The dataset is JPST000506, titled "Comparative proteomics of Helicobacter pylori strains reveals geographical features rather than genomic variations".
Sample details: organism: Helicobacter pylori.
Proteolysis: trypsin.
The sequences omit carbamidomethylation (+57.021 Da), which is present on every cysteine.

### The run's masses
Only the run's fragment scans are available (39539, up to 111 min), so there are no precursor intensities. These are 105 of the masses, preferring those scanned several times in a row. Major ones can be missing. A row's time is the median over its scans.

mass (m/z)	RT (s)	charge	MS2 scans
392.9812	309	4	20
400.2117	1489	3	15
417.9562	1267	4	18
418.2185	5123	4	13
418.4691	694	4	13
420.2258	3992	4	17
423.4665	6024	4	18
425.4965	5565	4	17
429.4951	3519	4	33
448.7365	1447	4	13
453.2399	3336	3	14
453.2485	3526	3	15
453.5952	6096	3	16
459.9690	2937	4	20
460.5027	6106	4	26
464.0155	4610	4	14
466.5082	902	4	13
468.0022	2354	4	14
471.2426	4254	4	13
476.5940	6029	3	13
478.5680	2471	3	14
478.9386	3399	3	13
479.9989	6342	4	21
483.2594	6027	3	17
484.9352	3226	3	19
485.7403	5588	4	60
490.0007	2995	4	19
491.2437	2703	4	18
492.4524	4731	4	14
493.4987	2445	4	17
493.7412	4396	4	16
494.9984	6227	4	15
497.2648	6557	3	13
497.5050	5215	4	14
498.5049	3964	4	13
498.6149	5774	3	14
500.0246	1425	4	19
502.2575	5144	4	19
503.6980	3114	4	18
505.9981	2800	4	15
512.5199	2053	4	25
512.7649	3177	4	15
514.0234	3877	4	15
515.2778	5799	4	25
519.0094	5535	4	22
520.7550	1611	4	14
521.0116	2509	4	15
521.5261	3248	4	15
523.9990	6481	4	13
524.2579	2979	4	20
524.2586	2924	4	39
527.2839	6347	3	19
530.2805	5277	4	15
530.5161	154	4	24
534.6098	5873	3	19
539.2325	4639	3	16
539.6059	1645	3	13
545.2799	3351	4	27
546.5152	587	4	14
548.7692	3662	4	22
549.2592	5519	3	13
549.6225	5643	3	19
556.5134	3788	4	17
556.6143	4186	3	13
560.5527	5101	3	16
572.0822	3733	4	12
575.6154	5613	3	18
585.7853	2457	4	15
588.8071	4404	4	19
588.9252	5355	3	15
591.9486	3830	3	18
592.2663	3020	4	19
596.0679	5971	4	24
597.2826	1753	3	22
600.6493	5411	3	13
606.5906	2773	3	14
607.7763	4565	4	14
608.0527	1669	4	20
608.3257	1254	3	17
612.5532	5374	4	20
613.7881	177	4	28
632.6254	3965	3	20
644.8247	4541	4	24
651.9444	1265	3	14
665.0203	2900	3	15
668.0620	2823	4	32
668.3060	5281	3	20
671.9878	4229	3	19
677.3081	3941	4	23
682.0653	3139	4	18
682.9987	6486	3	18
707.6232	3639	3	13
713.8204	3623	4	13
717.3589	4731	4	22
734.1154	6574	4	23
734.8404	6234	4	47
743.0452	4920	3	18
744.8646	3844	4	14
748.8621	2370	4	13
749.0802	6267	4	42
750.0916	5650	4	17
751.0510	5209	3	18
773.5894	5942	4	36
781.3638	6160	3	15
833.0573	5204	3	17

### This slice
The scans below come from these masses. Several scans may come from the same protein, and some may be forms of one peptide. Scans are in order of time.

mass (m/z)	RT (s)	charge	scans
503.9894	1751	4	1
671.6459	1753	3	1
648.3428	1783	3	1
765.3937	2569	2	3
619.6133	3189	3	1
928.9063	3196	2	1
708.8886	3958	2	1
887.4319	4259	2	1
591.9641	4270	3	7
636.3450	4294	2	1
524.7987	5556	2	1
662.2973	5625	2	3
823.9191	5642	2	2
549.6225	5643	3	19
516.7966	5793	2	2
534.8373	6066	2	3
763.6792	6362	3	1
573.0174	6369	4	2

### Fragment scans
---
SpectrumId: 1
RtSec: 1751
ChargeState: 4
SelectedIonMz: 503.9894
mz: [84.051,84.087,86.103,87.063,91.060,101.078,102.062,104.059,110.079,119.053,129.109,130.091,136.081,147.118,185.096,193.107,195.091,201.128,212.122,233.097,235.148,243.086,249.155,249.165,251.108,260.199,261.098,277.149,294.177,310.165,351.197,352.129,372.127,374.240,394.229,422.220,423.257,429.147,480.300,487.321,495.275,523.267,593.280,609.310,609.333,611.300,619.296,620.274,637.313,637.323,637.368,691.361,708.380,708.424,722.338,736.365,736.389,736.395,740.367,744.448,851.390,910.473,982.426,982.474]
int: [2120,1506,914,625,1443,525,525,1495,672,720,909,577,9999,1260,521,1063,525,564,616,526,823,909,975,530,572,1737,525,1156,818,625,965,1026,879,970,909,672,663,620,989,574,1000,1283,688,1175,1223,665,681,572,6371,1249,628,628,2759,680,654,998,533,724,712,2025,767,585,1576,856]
Assignment: RHGATNVMDYQEMGYLK, 99%
From: Glutamate--tRNA ligase 1 (gltX1, P96551)
Assignments:
147.118 → y1
260.199 → y2
423.257 → y3
480.300 → y4
611.300 → y5
740.367 → y6
294.177 → b2
351.197 → b3
422.220 → b4
523.267 → b5
637.313 → b6
736.389 → b7
982.474 → b9
130.091 → y1-NH3
722.338 → y6-H2O
851.390 → y7-NH3
277.149 → b2-NH3
619.296 → b6-H2O
620.274 → b6-NH3
310.165 → b6-H2O++
129.109 → a1
394.229 → a4
495.275 → a5
609.333 → a6
352.129 → internal MGY

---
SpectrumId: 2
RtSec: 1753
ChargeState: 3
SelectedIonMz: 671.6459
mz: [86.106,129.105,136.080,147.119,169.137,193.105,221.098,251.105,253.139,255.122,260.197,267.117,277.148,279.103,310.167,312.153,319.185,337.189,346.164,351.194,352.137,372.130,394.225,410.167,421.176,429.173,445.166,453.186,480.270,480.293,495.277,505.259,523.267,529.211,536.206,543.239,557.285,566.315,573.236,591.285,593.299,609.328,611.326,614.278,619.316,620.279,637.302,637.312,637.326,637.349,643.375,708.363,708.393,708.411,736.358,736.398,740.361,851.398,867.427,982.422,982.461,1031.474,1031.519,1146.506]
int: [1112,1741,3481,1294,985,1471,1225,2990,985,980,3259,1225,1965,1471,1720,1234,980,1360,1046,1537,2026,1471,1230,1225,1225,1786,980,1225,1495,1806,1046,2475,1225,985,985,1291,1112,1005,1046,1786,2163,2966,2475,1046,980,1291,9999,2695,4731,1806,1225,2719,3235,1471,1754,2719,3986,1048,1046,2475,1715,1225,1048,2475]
Same neutral mass as scan 1, at another charge and at about the same time. Shared peaks include that scan's b3, b5, b6, b7, b9, y2, y4 and y6.
Assignment: RHGATNVMDYQEMGYLK, 99%
From: Glutamate--tRNA ligase 1 (gltX1, P96551)
Assignments:
260.197 → y2
480.293 → y4
611.326 → y5
740.361 → y6
1031.474 → y8
1146.506 → y9
351.194 → b3
523.267 → b5
637.312 → b6
736.398 → b7
867.427 → b8
982.461 → b9
637.302 → b11++
129.105 → y1-H2O
851.398 → y7-NH3
277.148 → b2-NH3
505.259 → b5-H2O
253.139 → b5-H2O++
619.316 → b6-H2O
620.279 → b6-NH3
310.167 → b6-H2O++
495.277 → a5
609.328 → a6
708.393 → a7
352.137 → internal MGY
421.176 → internal YQE
536.206 → internal DYQE

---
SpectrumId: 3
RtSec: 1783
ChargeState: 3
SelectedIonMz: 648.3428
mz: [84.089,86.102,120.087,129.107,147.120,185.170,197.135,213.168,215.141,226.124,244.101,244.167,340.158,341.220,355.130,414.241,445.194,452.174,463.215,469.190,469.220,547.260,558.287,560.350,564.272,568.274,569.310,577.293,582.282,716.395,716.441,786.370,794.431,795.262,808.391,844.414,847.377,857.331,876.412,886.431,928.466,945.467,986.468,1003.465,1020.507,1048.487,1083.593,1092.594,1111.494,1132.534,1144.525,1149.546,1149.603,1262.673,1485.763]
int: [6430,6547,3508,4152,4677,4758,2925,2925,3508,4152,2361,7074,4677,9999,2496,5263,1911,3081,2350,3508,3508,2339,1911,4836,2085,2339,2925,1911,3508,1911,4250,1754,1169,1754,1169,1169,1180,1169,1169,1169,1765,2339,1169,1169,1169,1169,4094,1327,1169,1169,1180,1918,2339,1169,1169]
Assignment: VPQNEIIGFNDGVKGEVK, 90%
From: a variant or close relative of Glutamate--tRNA ligase 1 (gltX1, P96551)
Assignments:
147.120 → y1
560.350 → y5
716.441 → y7
945.467 → y9
1092.594 → y10
1149.603 → y11
1262.673 → y12
197.135 → b2
568.274 → b5
794.431 → b7
129.107 → y1-H2O
414.241 → y4-H2O
928.466 → y9-NH3
1132.534 → y11-NH3

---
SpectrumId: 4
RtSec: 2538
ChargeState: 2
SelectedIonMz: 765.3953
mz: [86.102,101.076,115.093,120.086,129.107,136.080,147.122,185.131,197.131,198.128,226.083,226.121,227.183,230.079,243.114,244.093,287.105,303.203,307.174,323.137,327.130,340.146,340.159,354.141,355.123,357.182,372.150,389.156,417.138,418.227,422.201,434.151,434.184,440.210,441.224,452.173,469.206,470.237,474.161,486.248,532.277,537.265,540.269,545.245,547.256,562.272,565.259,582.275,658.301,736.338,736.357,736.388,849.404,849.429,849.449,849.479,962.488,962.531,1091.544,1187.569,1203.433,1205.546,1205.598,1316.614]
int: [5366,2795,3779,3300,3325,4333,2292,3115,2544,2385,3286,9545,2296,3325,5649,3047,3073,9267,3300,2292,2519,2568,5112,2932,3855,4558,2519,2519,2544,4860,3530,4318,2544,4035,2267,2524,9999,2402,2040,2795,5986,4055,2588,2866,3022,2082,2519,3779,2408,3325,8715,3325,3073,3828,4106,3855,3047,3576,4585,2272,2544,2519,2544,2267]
Relative to scan 3, the neutral mass is about 413.23 Da lighter. Recurring here: that scan's b2. Shifted by that mass: that scan's y7 to 303.203 (y3 here), y11 to 736.357 (y7 here), y12 to 849.449 (y8 here).
Assignment: VPQNEIIGFNDGVK, 99%
From: a variant or close relative of Glutamate--tRNA ligase 1 (gltX1, P96551)
Assignments:
303.203 → y3
418.227 → y4
532.277 → y5
736.357 → y7
849.449 → y8
962.531 → y9
1091.544 → y10
1205.598 → y11
197.131 → b2
537.265 → y10-H2O++
1187.569 → y11-H2O
1316.614 → y12-NH3
307.174 → b3-H2O
422.201 → b4-NH3
340.159 → internal PQN
354.141 → internal QNE-H2O
357.182 → internal NEI
372.150 → internal QNE
469.206 → internal PQNE

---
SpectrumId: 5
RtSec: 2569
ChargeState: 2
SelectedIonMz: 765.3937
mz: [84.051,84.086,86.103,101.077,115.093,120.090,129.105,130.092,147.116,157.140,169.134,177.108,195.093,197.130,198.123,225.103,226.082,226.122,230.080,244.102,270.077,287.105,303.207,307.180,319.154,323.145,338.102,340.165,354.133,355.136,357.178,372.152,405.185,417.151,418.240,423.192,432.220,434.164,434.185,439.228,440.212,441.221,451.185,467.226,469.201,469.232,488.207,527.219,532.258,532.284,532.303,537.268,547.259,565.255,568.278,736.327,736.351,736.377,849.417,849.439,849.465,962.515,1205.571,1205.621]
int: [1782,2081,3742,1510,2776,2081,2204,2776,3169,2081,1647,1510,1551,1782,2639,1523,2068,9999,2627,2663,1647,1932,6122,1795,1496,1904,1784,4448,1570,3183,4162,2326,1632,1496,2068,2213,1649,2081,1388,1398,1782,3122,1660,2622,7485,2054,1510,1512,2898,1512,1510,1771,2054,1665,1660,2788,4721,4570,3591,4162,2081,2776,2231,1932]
Same precursor as scan 4. Shared peaks include that scan's b2, y3, y5, y7, y8, y9 and y11.
Assignment: VPQNEIIGFNDGVK, 99%
From: a variant or close relative of Glutamate--tRNA ligase 1 (gltX1, P96551)
Assignments:
147.116 → y1
303.207 → y3
418.240 → y4
532.284 → y5
736.351 → y7
849.439 → y8
962.515 → y9
1205.621 → y11
197.130 → b2
439.228 → b4
568.278 → b5
129.105 → y1-H2O
130.092 → y1-NH3
537.268 → y10-H2O++
307.180 → b3-H2O
169.134 → a2
287.105 → internal NDG
340.165 → internal PQN
357.178 → internal NEI
372.152 → internal QNE
432.220 → internal IGFN
434.164 → internal GFND
469.201 → internal PQNE

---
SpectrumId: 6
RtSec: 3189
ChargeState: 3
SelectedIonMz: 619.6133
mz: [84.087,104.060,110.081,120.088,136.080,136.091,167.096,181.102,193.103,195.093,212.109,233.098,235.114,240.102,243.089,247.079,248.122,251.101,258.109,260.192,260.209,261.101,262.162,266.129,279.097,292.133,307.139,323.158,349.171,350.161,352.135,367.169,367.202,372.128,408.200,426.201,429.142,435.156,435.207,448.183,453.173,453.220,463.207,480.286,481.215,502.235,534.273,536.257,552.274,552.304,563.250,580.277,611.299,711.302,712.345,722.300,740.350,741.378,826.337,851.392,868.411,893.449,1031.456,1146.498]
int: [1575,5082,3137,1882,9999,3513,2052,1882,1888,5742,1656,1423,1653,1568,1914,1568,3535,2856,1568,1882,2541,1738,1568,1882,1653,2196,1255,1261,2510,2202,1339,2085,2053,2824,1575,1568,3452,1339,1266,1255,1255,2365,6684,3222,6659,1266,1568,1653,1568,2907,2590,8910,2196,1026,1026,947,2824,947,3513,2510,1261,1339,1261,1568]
Relative to scan 2, this peptide measures about 156.10 Da lighter. Recurring here: that scan's y2, y4, y6, y8 and y9. Moved by the same mass: scan 2's b3 to 195.093 (b2 here), b5 to 367.169 (b4 here), b6 to 481.215 (b5 here).
Assignment: HGATNVMDYQEMGYLK, 99%
From: Glutamate--tRNA ligase 1 (gltX1, P96551)
Assignments:
260.192 → y2
480.286 → y4
611.299 → y5
740.350 → y6
868.411 → y7
1031.456 → y8
1146.498 → y9
195.093 → b2
266.129 → b3
367.169 → b4
481.215 → b5
580.277 → b6
711.302 → b7
826.337 → b8
851.392 → y7-NH3
426.201 → y7-NH3++
248.122 → b3-H2O
349.171 → b4-H2O
463.207 → b5-H2O
563.250 → b6-NH3
167.096 → a2
453.220 → a5
552.274 → a6
251.101 → internal DY-CO
258.109 → internal QE
279.097 → internal DY

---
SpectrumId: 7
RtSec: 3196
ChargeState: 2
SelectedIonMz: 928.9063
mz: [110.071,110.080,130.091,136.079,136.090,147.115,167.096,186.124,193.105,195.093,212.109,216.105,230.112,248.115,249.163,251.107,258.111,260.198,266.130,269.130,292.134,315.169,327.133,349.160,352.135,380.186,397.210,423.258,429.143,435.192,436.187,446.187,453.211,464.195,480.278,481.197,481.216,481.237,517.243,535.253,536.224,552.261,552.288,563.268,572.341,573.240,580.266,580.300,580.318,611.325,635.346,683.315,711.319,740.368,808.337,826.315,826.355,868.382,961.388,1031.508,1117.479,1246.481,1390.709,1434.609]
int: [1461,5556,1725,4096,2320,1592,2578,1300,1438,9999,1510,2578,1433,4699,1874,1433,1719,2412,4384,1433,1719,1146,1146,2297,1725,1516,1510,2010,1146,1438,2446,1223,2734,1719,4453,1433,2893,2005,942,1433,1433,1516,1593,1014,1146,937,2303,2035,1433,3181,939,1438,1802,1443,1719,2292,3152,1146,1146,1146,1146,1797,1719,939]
Same neutral mass as scan 6, in a different charge state and at about the same time. The peaks in common include scan 6's b2, b3, b5, b8, y2 and y4.
Assignment: HGATNVMDYQEMGYLK, 99%
From: Glutamate--tRNA ligase 1 (gltX1, P96551)
Assignments:
147.115 → y1
260.198 → y2
423.258 → y3
480.278 → y4
611.325 → y5
740.368 → y6
1031.508 → y8
195.093 → b2
266.130 → b3
481.216 → b5
580.300 → b6
711.319 → b7
826.355 → b8
1117.479 → b10
1246.481 → b11
1434.609 → b13
130.091 → y1-NH3
248.115 → b3-H2O
349.160 → b4-H2O
464.195 → b5-NH3
563.268 → b6-NH3
808.337 → b8-H2O
167.096 → a2
552.288 → a6
230.112 → internal GAT
258.111 → internal QE
292.134 → internal YQ
315.169 → internal TNV
352.135 → internal MGY
110.071 → H immonium

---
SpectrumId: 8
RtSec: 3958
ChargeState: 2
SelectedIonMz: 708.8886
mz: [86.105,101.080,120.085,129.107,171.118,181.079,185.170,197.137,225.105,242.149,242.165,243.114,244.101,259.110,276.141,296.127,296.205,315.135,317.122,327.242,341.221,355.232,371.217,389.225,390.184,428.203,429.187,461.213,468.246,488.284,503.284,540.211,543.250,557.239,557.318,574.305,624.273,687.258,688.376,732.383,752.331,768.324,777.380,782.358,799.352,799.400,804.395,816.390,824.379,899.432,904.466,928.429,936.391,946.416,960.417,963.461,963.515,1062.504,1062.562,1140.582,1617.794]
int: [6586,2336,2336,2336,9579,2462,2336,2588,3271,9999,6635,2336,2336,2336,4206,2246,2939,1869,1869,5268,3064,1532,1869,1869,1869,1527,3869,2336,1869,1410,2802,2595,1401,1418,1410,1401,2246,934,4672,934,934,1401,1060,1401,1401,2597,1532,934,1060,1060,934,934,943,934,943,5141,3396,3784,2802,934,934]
Assignment: LGAIVFQNANELK, 99%
From: Dephospho-CoA kinase (coaE, Q9ZL12)
Assignments:
389.225 → y3
503.284 → y4
574.305 → y5
688.376 → y6
816.390 → y7
963.515 → y8
1062.562 → y9
171.118 → b2
242.149 → b3
355.232 → b4
371.217 → y3-H2O
799.400 → y7-NH3
1140.582 → b11-NH3
327.242 → a4
315.135 → internal ANE
341.221 → internal GAIV
461.213 → internal FQNA
488.284 → internal IVFQ

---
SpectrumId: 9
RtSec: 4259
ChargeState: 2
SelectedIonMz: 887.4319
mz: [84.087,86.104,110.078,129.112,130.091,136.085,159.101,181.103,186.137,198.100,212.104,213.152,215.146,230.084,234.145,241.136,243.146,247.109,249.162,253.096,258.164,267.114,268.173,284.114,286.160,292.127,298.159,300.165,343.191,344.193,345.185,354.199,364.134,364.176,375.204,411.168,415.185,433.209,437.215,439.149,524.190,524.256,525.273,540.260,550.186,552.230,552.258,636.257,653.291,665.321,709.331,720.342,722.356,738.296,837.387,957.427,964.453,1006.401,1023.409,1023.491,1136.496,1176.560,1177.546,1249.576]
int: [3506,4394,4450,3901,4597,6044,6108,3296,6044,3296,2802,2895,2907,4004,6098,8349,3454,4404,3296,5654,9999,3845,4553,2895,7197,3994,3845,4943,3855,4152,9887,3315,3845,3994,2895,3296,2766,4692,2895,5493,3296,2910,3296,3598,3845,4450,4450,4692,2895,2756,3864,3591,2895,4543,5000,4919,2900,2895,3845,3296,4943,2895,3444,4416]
Assignment: WVGLEHDGEILYQSK, 99%
From: a variant or close relative of Glutamate--tRNA ligase 1 (gltX1, P96551)
Assignments:
234.145 → y2
525.273 → y4
286.160 → b2
722.356 → b6
837.387 → b7
1023.491 → b9
1136.496 → b10
1249.576 → b11
130.091 → y1-NH3
344.193 → y3-H2O
345.185 → y3-NH3
258.164 → a2
415.185 → internal DGEI
437.215 → internal GLEH

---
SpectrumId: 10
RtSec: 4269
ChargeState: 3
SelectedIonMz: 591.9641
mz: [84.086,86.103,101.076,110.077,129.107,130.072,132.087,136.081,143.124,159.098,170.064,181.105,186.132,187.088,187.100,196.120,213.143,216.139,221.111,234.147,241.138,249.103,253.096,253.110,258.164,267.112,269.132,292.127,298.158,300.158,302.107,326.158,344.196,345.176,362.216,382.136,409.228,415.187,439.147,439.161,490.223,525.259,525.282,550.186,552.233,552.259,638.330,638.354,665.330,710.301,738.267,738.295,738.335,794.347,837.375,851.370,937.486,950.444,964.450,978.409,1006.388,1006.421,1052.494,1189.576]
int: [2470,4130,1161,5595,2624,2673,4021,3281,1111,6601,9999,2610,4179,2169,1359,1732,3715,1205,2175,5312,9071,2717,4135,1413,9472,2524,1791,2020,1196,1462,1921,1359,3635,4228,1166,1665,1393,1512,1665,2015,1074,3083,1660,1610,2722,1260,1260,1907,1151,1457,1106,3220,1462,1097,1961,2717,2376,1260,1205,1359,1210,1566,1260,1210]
Assignment: WVGLEHDGEILYQSK, 99%
From: a variant or close relative of Glutamate--tRNA ligase 1 (gltX1, P96551)
Assignments:
234.147 → y2
362.216 → y3
525.259 → y4
638.354 → y5
937.486 → y8
1052.494 → y9
1189.576 → y10
837.375 → b7
216.139 → y2-H2O
344.196 → y3-H2O
345.176 → y3-NH3
159.098 → a1
258.164 → a2
382.136 → internal EHD
439.147 → internal EHDG

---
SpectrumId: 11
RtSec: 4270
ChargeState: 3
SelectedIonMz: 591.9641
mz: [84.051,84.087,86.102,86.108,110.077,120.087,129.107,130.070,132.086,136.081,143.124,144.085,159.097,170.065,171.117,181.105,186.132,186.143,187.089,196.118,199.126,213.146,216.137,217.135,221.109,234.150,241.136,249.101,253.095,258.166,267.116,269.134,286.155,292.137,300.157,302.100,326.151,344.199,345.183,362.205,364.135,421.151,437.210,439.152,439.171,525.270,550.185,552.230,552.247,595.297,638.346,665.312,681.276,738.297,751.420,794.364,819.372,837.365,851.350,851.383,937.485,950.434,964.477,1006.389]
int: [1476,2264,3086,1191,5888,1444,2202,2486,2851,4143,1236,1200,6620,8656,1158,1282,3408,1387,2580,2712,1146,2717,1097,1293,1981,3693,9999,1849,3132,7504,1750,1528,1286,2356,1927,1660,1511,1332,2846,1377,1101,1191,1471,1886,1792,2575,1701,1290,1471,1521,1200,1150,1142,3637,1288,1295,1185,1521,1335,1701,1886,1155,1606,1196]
Same precursor as scan 10 and at about the same time. The peaks in common include scan 10's b7, y2, y4, y5 and y8.
Assignment: WVGLEHDGEILYQSK, 99%
From: a variant or close relative of Glutamate--tRNA ligase 1 (gltX1, P96551)
Assignments:
234.150 → y2
362.205 → y3
525.270 → y4
638.346 → y5
751.420 → y6
937.485 → y8
595.297 → y10++
286.155 → b2
837.365 → b7
216.137 → y2-H2O
344.199 → y3-H2O
345.183 → y3-NH3
819.372 → b7-H2O
159.097 → a1
258.166 → a2
300.157 → internal GLE
302.100 → internal DGE
437.210 → internal GLEH
439.152 → internal EHDG

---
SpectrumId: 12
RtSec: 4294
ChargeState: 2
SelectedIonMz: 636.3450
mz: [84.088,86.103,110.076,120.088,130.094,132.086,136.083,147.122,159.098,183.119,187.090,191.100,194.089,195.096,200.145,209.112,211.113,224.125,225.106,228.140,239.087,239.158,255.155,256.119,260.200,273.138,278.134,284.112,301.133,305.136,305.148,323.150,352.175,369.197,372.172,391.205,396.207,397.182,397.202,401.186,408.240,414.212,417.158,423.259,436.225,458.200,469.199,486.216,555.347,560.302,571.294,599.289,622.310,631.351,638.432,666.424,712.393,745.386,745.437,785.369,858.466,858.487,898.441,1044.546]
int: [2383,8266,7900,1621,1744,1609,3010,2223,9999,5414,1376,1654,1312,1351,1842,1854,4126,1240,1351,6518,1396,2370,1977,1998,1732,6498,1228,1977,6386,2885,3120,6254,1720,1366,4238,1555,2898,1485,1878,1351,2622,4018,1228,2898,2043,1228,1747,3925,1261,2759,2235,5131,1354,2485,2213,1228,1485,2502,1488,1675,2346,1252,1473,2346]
Assignment: LNWLNAHYLK, 65% or LNWINAHYLK, 35%
Leucine and isoleucine cannot be told apart here.
From: Glutamate--tRNA ligase 1 (gltX1, P96551)
Assignments (best match):
260.200 → y2
423.259 → y3
560.302 → y4
631.351 → y5
745.386 → y6
858.487 → y7
1044.546 → y8
228.140 → b2
414.212 → b3
712.393 → b6
571.294 → y9-NH3++
211.113 → b2-NH3
396.207 → b3-H2O
397.182 → b3-NH3
200.145 → a2
323.150 → internal NAH
436.225 → internal LNAH
486.216 → internal NAHY

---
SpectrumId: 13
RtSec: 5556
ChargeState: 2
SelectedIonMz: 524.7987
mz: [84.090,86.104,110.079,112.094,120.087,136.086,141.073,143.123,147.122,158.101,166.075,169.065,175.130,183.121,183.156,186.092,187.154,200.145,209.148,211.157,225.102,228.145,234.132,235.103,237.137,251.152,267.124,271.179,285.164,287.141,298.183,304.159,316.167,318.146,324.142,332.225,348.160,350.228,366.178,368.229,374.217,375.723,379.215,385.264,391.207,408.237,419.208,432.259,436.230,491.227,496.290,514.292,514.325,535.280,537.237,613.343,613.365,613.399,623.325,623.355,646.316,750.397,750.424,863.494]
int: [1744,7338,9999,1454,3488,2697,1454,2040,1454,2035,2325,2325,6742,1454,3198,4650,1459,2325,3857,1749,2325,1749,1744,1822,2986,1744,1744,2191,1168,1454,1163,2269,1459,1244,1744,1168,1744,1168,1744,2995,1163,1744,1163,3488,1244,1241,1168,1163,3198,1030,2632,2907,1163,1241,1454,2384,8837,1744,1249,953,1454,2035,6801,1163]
Assignment: NAIHLPLDR, 90%
From: Toprim domain-containing protein (P1_ICEHptfs4b_30, A0A060CTZ8)
Assignments:
613.365 → y5
750.424 → y6
375.723 → y6++
863.494 → y7
432.259 → y7++
186.092 → b2
436.230 → b4
298.183 → y5-H2O++
169.065 → b2-NH3
419.208 → b4-NH3
271.179 → a3
408.237 → a4

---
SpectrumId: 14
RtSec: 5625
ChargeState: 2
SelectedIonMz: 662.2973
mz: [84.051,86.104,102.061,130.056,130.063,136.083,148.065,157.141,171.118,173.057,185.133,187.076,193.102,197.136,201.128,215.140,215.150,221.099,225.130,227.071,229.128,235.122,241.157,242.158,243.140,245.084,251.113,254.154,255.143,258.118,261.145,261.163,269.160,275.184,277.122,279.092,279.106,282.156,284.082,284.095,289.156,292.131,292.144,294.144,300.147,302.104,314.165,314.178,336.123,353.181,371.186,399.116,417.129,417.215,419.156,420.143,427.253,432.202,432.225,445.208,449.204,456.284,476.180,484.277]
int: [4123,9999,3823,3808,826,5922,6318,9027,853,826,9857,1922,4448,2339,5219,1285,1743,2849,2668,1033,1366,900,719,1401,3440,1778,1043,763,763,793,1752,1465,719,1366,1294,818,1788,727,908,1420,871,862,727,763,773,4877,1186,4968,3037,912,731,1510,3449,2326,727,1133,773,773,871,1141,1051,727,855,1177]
Assignment: ALELGYDGEDLE, 99%
From: DUF2130 domain-containing protein (HGK51_05440, A0ABD7CDZ9)
Assignments:
148.065 → y1
261.145 → y2
185.133 → b2
314.165 → b3
427.253 → b4
484.277 → b5
243.140 → y2-H2O
456.284 → a5

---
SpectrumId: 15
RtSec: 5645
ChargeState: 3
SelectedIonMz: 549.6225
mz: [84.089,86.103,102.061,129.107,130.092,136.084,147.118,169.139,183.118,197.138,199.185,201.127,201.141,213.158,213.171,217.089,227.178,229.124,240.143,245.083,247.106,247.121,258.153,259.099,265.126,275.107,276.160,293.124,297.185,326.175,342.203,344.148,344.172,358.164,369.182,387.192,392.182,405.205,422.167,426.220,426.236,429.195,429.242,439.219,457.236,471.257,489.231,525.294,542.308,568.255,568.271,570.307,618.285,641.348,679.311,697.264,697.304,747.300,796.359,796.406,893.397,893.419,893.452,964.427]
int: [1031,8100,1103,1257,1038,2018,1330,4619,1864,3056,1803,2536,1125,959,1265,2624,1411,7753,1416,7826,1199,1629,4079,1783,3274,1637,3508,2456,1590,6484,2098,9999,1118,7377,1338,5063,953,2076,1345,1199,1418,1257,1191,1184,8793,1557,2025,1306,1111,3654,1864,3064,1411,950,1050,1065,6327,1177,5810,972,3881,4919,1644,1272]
Assignment: IDEVLIAPVEYEEK, 99%
From: Glutamate--tRNA ligase 1 (gltX1, P96551)
Assignments:
147.118 → y1
276.160 → y2
405.205 → y3
568.255 → y4
697.304 → y5
796.359 → y6
893.419 → y7
964.427 → y8
229.124 → b2
358.164 → b3
457.236 → b4
570.307 → b5
258.153 → y2-H2O
387.192 → y3-H2O
679.311 → y5-H2O
439.219 → b4-H2O
201.127 → a2
429.242 → a4
199.185 → internal LI-CO
213.158 → internal VL
227.178 → internal LI
245.083 → internal DE
326.175 → internal PVE
342.203 → internal EVL
344.148 → internal DEV
392.182 → internal VEY
489.231 → internal PVEY
618.285 → internal PVEYE

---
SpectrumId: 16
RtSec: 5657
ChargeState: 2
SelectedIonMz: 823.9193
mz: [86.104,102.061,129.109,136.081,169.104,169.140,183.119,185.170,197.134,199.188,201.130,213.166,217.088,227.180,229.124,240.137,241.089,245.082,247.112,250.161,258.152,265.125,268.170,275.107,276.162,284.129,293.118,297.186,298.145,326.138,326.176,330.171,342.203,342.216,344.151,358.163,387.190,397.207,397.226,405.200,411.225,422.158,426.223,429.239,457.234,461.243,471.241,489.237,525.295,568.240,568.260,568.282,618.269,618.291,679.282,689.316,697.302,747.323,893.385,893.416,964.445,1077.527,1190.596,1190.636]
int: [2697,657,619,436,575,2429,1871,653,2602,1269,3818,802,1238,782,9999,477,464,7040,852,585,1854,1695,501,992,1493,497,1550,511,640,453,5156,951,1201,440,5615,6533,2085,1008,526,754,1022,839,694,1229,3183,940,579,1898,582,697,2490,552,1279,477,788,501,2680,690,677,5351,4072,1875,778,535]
The same neutral mass as scan 15, at another charge and at about the same time. Shared peaks include that scan's b3, b4, y2, y3, y4, y5, y7 and y8.
Assignment: IDEVLIAPVEYEEK, 99%
From: Glutamate--tRNA ligase 1 (gltX1, P96551)
Assignments:
276.162 → y2
405.200 → y3
568.260 → y4
697.302 → y5
893.416 → y7
964.445 → y8
1077.527 → y9
1190.636 → y10
229.124 → b2
358.163 → b3
457.234 → b4
258.152 → y2-H2O
387.190 → y3-H2O
679.282 → y5-H2O
201.130 → a2
330.171 → a3
429.239 → a4
227.180 → internal LI
245.082 → internal DE
268.170 → internal APV
275.107 → internal EY-H2O
293.118 → internal EY
326.138 → internal DEV-H2O
326.176 → internal PVE
342.203 → internal EVL
344.151 → internal DEV
397.207 → internal APVE
422.158 → internal EYE
489.237 → internal PVEY
747.323 → internal PVEYEE

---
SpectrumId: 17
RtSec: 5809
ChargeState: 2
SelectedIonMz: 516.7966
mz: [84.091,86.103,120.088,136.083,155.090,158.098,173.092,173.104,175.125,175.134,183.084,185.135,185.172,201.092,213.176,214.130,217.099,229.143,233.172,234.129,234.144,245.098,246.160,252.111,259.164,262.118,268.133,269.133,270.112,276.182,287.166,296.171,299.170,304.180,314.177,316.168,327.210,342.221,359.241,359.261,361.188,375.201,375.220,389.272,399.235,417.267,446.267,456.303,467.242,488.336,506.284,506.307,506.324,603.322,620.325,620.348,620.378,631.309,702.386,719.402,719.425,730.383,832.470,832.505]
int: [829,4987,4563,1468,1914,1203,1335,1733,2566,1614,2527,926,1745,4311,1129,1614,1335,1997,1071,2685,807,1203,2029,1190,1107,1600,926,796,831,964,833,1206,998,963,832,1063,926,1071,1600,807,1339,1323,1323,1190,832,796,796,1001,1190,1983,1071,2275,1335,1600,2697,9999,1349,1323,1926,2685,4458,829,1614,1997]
Assignment: EALVNFLAR, 99%
From: Glutamate--tRNA ligase 1 (gltX1, P96551)
Assignments:
175.125 → y1
246.160 → y2
359.241 → y3
506.307 → y4
620.348 → y5
719.425 → y6
832.505 → y7
201.092 → b2
314.177 → b3
158.098 → y1-NH3
342.221 → y3-NH3
603.322 → y5-NH3
702.386 → y6-NH3
183.084 → b2-H2O
296.171 → b3-H2O
173.092 → a2
327.210 → internal LVN
361.188 → internal VNF
375.201 → internal NFL

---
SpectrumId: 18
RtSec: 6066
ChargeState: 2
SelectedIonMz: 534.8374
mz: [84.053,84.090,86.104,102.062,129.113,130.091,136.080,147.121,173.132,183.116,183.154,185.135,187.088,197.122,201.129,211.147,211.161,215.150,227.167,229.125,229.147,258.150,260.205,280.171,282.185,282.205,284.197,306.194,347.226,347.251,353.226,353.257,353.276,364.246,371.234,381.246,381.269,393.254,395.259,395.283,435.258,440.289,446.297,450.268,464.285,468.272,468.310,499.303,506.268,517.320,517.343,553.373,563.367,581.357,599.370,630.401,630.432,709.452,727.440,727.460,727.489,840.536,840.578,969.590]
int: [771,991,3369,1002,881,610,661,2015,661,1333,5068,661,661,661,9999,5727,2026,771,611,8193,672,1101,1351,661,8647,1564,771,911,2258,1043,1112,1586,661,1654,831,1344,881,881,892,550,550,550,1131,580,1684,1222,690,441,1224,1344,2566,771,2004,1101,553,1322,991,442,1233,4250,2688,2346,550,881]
Assignment: VELPLAVSLK, 99%
From: 23S rRNA (Guanosine(2251)-2'-O)-methyltransferase RlmB (rlmB, A0AAW8XDL6)
Assignments:
260.205 → y2
347.226 → y3
446.297 → y4
517.343 → y5
630.432 → y6
727.460 → y7
364.246 → y7++
840.536 → y8
969.590 → y9
229.125 → b2
130.091 → y1-NH3
709.452 → y7-H2O
201.129 → a2
258.150 → internal AVS
282.185 → internal PLA
284.197 → internal LAV
371.234 → internal LAVS
381.246 → internal PLAV

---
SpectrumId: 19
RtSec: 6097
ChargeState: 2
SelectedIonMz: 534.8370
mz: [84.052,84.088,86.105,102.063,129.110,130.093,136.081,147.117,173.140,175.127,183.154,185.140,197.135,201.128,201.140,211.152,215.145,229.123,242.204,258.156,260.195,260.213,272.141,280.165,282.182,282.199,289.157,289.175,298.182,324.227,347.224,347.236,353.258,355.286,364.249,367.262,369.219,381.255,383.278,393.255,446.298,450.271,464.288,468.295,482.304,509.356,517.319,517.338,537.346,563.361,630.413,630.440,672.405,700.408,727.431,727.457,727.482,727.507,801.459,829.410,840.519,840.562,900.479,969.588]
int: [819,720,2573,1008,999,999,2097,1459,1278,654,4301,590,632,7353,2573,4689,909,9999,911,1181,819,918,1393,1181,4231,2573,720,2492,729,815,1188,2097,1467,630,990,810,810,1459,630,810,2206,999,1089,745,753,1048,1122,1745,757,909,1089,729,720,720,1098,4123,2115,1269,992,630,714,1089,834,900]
The same precursor as scan 18. Recurring here: scan 18's b2, y3, y4, y5, y7++ and y9.
Assignment: VELPLAVSLK, 99%
From: 23S rRNA (Guanosine(2251)-2'-O)-methyltransferase RlmB (rlmB, A0AAW8XDL6)
Assignments:
147.117 → y1
260.195 → y2
347.224 → y3
446.298 → y4
517.338 → y5
630.413 → y6
727.482 → y7
364.249 → y7++
840.562 → y8
969.588 → y9
229.123 → b2
201.128 → a2
282.182 → internal PLA
324.227 → internal LPL
381.255 → internal PLAV

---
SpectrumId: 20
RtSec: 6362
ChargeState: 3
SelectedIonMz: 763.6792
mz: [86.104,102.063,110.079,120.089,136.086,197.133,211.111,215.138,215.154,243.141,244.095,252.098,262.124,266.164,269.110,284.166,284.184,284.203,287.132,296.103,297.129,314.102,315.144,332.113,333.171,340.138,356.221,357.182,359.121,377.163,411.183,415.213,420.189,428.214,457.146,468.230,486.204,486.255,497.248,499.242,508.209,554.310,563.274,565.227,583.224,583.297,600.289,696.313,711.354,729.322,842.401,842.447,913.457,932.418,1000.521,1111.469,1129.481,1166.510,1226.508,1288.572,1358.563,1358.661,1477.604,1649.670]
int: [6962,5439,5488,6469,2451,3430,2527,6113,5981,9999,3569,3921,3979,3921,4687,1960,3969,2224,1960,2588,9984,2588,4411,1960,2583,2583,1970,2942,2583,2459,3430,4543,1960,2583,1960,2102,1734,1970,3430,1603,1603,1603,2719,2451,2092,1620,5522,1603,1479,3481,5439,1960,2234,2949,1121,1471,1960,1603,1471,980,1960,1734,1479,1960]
Assignment: LELNEANFNDESALENAMHK, 99%
From: a variant or close relative of Glutamate--tRNA ligase 1 (gltX1, P96551)
Assignments:
284.166 → y2
415.213 → y3
486.255 → y4
600.289 → y5
729.322 → y6
842.401 → y7
913.457 → y8
1000.521 → y9
1358.563 → y12
243.141 → b2
356.221 → b3
266.164 → y2-H2O
1226.508 → y11-H2O
215.138 → a2
314.102 → internal DES-H2O
332.113 → internal DES
340.138 → internal AMH
357.182 → internal ELN
359.121 → internal NDE
428.214 → internal LNEA

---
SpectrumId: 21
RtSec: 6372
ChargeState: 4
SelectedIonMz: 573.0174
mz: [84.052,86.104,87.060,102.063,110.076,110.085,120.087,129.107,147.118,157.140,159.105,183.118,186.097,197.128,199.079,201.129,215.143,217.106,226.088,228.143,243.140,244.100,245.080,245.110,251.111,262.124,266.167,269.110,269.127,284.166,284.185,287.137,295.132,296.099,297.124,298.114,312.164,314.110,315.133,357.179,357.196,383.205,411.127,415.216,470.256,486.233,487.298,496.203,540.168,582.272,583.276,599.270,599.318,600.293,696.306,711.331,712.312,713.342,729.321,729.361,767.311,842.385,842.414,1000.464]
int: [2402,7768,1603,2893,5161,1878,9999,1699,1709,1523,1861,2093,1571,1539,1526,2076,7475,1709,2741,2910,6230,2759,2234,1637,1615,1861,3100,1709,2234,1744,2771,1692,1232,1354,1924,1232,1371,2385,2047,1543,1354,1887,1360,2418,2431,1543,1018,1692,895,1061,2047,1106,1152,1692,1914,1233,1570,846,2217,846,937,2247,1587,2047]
The same neutral mass as scan 20, at another charge and at about the same time. Shared peaks include scan 20's b2, y2, y3, y5, y6 and y7.
Assignment: LELNEANFNDESALENAMHK, 98%
From: a variant or close relative of Glutamate--tRNA ligase 1 (gltX1, P96551)
Assignments:
147.118 → y1
284.166 → y2
415.216 → y3
486.233 → y4
600.293 → y5
729.321 → y6
842.414 → y7
1000.464 → y9
243.140 → b2
470.256 → b4
599.318 → b5
583.276 → y5-NH3
711.331 → y6-H2O
712.312 → y6-NH3
582.272 → b5-NH3
215.143 → a2
315.133 → internal NEA
357.179 → internal ELN

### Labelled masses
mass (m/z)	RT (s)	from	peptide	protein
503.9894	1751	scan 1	RHGATNVMDYQEMGYLK	gltX1
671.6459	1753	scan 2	RHGATNVMDYQEMGYLK	gltX1
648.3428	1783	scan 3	VPQNEIIGFNDGVKGEVK	a variant or close relative of gltX1
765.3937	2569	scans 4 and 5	VPQNEIIGFNDGVK	a variant or close relative of gltX1
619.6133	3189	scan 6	HGATNVMDYQEMGYLK	gltX1
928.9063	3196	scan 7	HGATNVMDYQEMGYLK	gltX1
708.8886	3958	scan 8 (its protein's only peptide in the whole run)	LGAIVFQNANELK	coaE (rests on one peptide)
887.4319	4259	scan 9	WVGLEHDGEILYQSK	a variant or close relative of gltX1
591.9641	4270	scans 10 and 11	WVGLEHDGEILYQSK	a variant or close relative of gltX1
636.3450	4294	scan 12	LNWLNAHYLK (I or L uncertain)	gltX1
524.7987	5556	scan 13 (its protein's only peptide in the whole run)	NAIHLPLDR	Toprim domain-containing protein (A0A060CTZ8) (rests on one peptide)
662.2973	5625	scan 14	ALELGYDGEDLE	DUF2130 domain-containing protein (A0ABD7CDZ9)
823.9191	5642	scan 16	IDEVLIAPVEYEEK	gltX1
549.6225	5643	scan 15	IDEVLIAPVEYEEK	gltX1
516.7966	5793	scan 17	EALVNFLAR	gltX1
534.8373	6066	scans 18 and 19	VELPLAVSLK	rlmB
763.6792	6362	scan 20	LELNEANFNDESALENAMHK	a variant or close relative of gltX1
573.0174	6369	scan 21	LELNEANFNDESALENAMHK	a variant or close relative of gltX1

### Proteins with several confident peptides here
- Scans 1, 2, 3, 4, 5, 6, 7, 9, 10, 11, 12, 15, 16, 17, 20 and 21: 9 peptides of Glutamate--tRNA ligase 1 (gltX1, P96551) or of its close relatives.